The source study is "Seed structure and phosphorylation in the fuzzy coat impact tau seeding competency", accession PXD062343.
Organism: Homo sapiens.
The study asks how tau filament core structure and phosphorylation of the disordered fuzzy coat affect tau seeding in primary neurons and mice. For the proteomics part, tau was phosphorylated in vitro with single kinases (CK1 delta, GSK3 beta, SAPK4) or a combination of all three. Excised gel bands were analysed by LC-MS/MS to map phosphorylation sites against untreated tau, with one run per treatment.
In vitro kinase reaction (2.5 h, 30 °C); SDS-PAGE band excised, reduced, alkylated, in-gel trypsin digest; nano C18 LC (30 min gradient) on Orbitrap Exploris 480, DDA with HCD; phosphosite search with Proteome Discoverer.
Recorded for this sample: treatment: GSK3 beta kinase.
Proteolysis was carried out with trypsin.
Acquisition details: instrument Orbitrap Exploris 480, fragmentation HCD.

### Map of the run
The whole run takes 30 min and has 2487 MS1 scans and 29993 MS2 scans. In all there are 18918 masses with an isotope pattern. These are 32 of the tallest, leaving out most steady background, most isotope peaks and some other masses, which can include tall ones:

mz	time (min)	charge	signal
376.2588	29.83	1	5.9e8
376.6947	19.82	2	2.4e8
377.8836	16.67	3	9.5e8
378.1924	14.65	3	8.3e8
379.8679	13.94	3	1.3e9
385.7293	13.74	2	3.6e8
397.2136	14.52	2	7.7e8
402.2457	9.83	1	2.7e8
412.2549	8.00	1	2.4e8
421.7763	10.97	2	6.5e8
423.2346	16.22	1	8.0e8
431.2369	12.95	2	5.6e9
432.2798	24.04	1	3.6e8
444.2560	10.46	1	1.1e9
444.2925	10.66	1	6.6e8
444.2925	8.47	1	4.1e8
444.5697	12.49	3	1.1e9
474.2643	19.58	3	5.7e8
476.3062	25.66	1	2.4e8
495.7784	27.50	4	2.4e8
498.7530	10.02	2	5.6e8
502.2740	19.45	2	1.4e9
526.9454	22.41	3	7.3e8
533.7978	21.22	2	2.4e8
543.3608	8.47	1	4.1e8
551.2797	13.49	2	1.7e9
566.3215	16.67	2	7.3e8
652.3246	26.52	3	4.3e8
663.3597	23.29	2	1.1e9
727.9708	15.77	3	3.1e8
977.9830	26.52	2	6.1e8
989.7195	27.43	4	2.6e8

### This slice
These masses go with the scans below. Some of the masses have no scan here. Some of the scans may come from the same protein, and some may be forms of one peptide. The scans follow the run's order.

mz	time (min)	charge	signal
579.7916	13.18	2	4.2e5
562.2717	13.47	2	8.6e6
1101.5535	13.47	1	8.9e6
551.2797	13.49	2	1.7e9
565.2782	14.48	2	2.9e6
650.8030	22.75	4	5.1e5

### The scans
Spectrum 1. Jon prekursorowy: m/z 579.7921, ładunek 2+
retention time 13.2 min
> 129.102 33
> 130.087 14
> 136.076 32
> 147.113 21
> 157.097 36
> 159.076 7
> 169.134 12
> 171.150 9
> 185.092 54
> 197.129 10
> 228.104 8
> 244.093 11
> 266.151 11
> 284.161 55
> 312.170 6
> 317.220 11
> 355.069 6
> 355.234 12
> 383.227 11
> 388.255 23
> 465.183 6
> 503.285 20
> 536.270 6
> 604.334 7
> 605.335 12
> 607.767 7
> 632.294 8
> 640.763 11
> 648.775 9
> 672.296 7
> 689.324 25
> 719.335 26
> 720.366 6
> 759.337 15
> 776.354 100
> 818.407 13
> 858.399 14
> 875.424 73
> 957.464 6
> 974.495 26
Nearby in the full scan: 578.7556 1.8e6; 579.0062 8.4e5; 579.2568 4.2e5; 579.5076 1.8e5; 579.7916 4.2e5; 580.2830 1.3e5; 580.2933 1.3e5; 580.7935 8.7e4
Identified fragments: 632.294 [y5]; 689.324 [y6]; 776.354 [y7]; 875.424 [y8]; 974.495 [y9]; 536.270 [y10²⁺]; 185.092 [b2]; 284.161 [b3]; 383.227 [b4]; 672.296 [y6-NH3]; 759.337 [y7-NH3]; 858.399 [y8-NH3]; 957.464 [y9-NH3]; 266.151 [b3-H2O]; 157.097 [a2]; 355.234 [a4]; 169.134 [internal PV-CO]; 197.129 [internal PV]
Likeliest peptide: SPVVSGD[+57.0215]TSPR, probability 60% / another sequence or form, probability 40%
Source protein: Microtubule-associated protein tau (MAPT, P10636), if the peptide is right

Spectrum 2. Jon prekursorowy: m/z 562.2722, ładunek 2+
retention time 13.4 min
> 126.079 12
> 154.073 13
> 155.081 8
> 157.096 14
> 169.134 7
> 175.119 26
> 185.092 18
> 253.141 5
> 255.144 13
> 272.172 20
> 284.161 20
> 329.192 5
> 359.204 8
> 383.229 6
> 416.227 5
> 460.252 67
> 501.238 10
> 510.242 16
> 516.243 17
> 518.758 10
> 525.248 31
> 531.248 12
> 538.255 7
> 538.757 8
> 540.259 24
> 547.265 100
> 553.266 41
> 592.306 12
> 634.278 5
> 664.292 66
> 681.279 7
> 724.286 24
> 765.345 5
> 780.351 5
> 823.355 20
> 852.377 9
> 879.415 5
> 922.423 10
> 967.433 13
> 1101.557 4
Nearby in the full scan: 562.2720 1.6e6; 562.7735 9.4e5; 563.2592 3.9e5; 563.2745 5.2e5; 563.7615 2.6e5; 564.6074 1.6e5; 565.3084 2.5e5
Identified fragments: 175.119 [y1]; 272.172 [y2]; 359.204 [y3]; 460.252 [y4]; 518.758 [y10²⁺]; 185.092 [b2]; 284.161 [b3]; 383.229 [b4]; 664.292 [b7]; 765.345 [b8]; 852.377 [b9]; 255.144 [y2-NH3]; 724.286 [y7-NH3]; 823.355 [y8-NH3]; 922.423 [y9-NH3]; 510.242 [y10-NH3²⁺]; 157.096 [a2]; 553.266 [precursor-H2O²⁺]
Likeliest peptide: SPVVSGDTSPR with a sodium ion in place of a proton (+21.982 Da) (unlocalised), probability 90%
Source protein: Microtubule-associated protein tau (MAPT, P10636)

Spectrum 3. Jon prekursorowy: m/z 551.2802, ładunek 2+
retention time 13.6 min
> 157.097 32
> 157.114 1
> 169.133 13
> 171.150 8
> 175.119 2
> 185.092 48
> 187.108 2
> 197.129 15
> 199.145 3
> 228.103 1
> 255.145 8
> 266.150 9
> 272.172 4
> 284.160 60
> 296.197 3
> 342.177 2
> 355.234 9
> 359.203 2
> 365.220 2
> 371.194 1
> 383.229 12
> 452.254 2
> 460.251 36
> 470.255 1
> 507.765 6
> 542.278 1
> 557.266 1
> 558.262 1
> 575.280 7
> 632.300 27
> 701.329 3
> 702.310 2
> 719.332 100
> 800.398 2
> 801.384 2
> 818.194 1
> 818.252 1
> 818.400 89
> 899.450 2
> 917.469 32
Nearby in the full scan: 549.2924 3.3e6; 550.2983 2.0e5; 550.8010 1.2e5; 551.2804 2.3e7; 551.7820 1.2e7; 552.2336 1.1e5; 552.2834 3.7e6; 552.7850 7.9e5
Against scan 2, the neutral mass is about 21.98 Da lighter. The peaks in common include scan 2's b2, b3, b4, y1, y2, y3 and y4. Moved by the same mass, divided by the ion's charge: that scan's y10²⁺ to 507.765.
Identified fragments: 175.119 [y1]; 272.172 [y2]; 359.203 [y3]; 460.251 [y4]; 575.280 [y5]; 632.300 [y6]; 719.332 [y7]; 818.400 [y8]; 917.469 [y9]; 507.765 [y10²⁺]; 185.092 [b2]; 284.160 [b3]; 383.229 [b4]; 255.145 [y2-NH3]; 342.177 [y3-NH3]; 557.266 [y5-H2O]; 702.310 [y7-NH3]; 899.450 [y9-H2O]; 266.150 [b3-H2O]; 365.220 [b4-H2O]; 452.254 [b5-H2O]; 157.097 [a2]; 355.234 [a4]; 542.278 [precursor-H2O²⁺]; 169.133 [internal PV-CO]; 171.150 [internal VV-CO]; 187.108 [internal VS]; 197.129 [internal PV]; 199.145 [internal VV]; 296.197 [internal PVV]
Likeliest peptide: SPVVSGDTSPR, probability 99%
Source protein: Microtubule-associated protein tau (MAPT, P10636)

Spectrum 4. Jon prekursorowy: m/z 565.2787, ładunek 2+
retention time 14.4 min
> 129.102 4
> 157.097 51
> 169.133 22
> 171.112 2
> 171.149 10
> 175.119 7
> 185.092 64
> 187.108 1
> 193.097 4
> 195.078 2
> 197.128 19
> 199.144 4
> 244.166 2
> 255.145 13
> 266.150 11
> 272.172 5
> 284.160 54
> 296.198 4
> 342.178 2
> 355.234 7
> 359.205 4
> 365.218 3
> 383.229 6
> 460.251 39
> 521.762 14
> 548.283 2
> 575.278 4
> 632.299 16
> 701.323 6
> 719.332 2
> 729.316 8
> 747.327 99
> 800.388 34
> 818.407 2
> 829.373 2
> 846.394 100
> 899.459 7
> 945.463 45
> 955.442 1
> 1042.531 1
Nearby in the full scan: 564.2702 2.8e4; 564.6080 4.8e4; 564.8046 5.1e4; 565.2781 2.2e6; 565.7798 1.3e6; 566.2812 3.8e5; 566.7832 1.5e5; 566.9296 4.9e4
Against scan 3, this peptide measures about 28.00 Da heavier. The peaks in common include scan 3's b3, b4, y1, y2, y3, y4, y5 and y6. Moved by the same mass, divided by the ion's charge: that scan's y7 to 747.327, y8 to 846.394, y9 to 945.463, y10²⁺ to 521.762.
Identified fragments: 175.119 [y1]; 272.172 [y2]; 359.205 [y3]; 460.251 [y4]; 575.278 [y5]; 632.299 [y6]; 747.327 [y7]; 846.394 [y8]; 945.463 [y9]; 521.762 [y10²⁺]; 185.092 [b2]; 284.160 [b3]; 383.229 [b4]; 955.442 [b10]; 255.145 [y2-NH3]; 342.178 [y3-NH3]; 729.316 [y7-H2O]; 829.373 [y8-NH3]; 266.150 [b3-H2O]; 365.218 [b4-H2O]; 157.097 [a2]; 355.234 [a4]; 169.133 [internal PV-CO]; 171.149 [internal VV-CO]; 197.128 [internal PV]; 199.144 [internal VV]; 296.198 [internal PVV]
Likeliest peptide: SPVVS[+27.9949]GDTSPR, probability 90%
Source protein: Microtubule-associated protein tau (MAPT, P10636)

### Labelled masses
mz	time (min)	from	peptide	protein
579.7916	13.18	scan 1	SPVVSGD[+57.0215]TSPR (uncertain)	MAPT, if the peptide is right
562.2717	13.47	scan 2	SPVVSGDTSPR plus a sodium ion in place of a proton (+21.982 Da), site not determined	MAPT
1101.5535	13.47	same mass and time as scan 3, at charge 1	SPVVSGDTSPR	MAPT
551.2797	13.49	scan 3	SPVVSGDTSPR	MAPT
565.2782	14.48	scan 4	SPVVS[+27.9949]GDTSPR	MAPT
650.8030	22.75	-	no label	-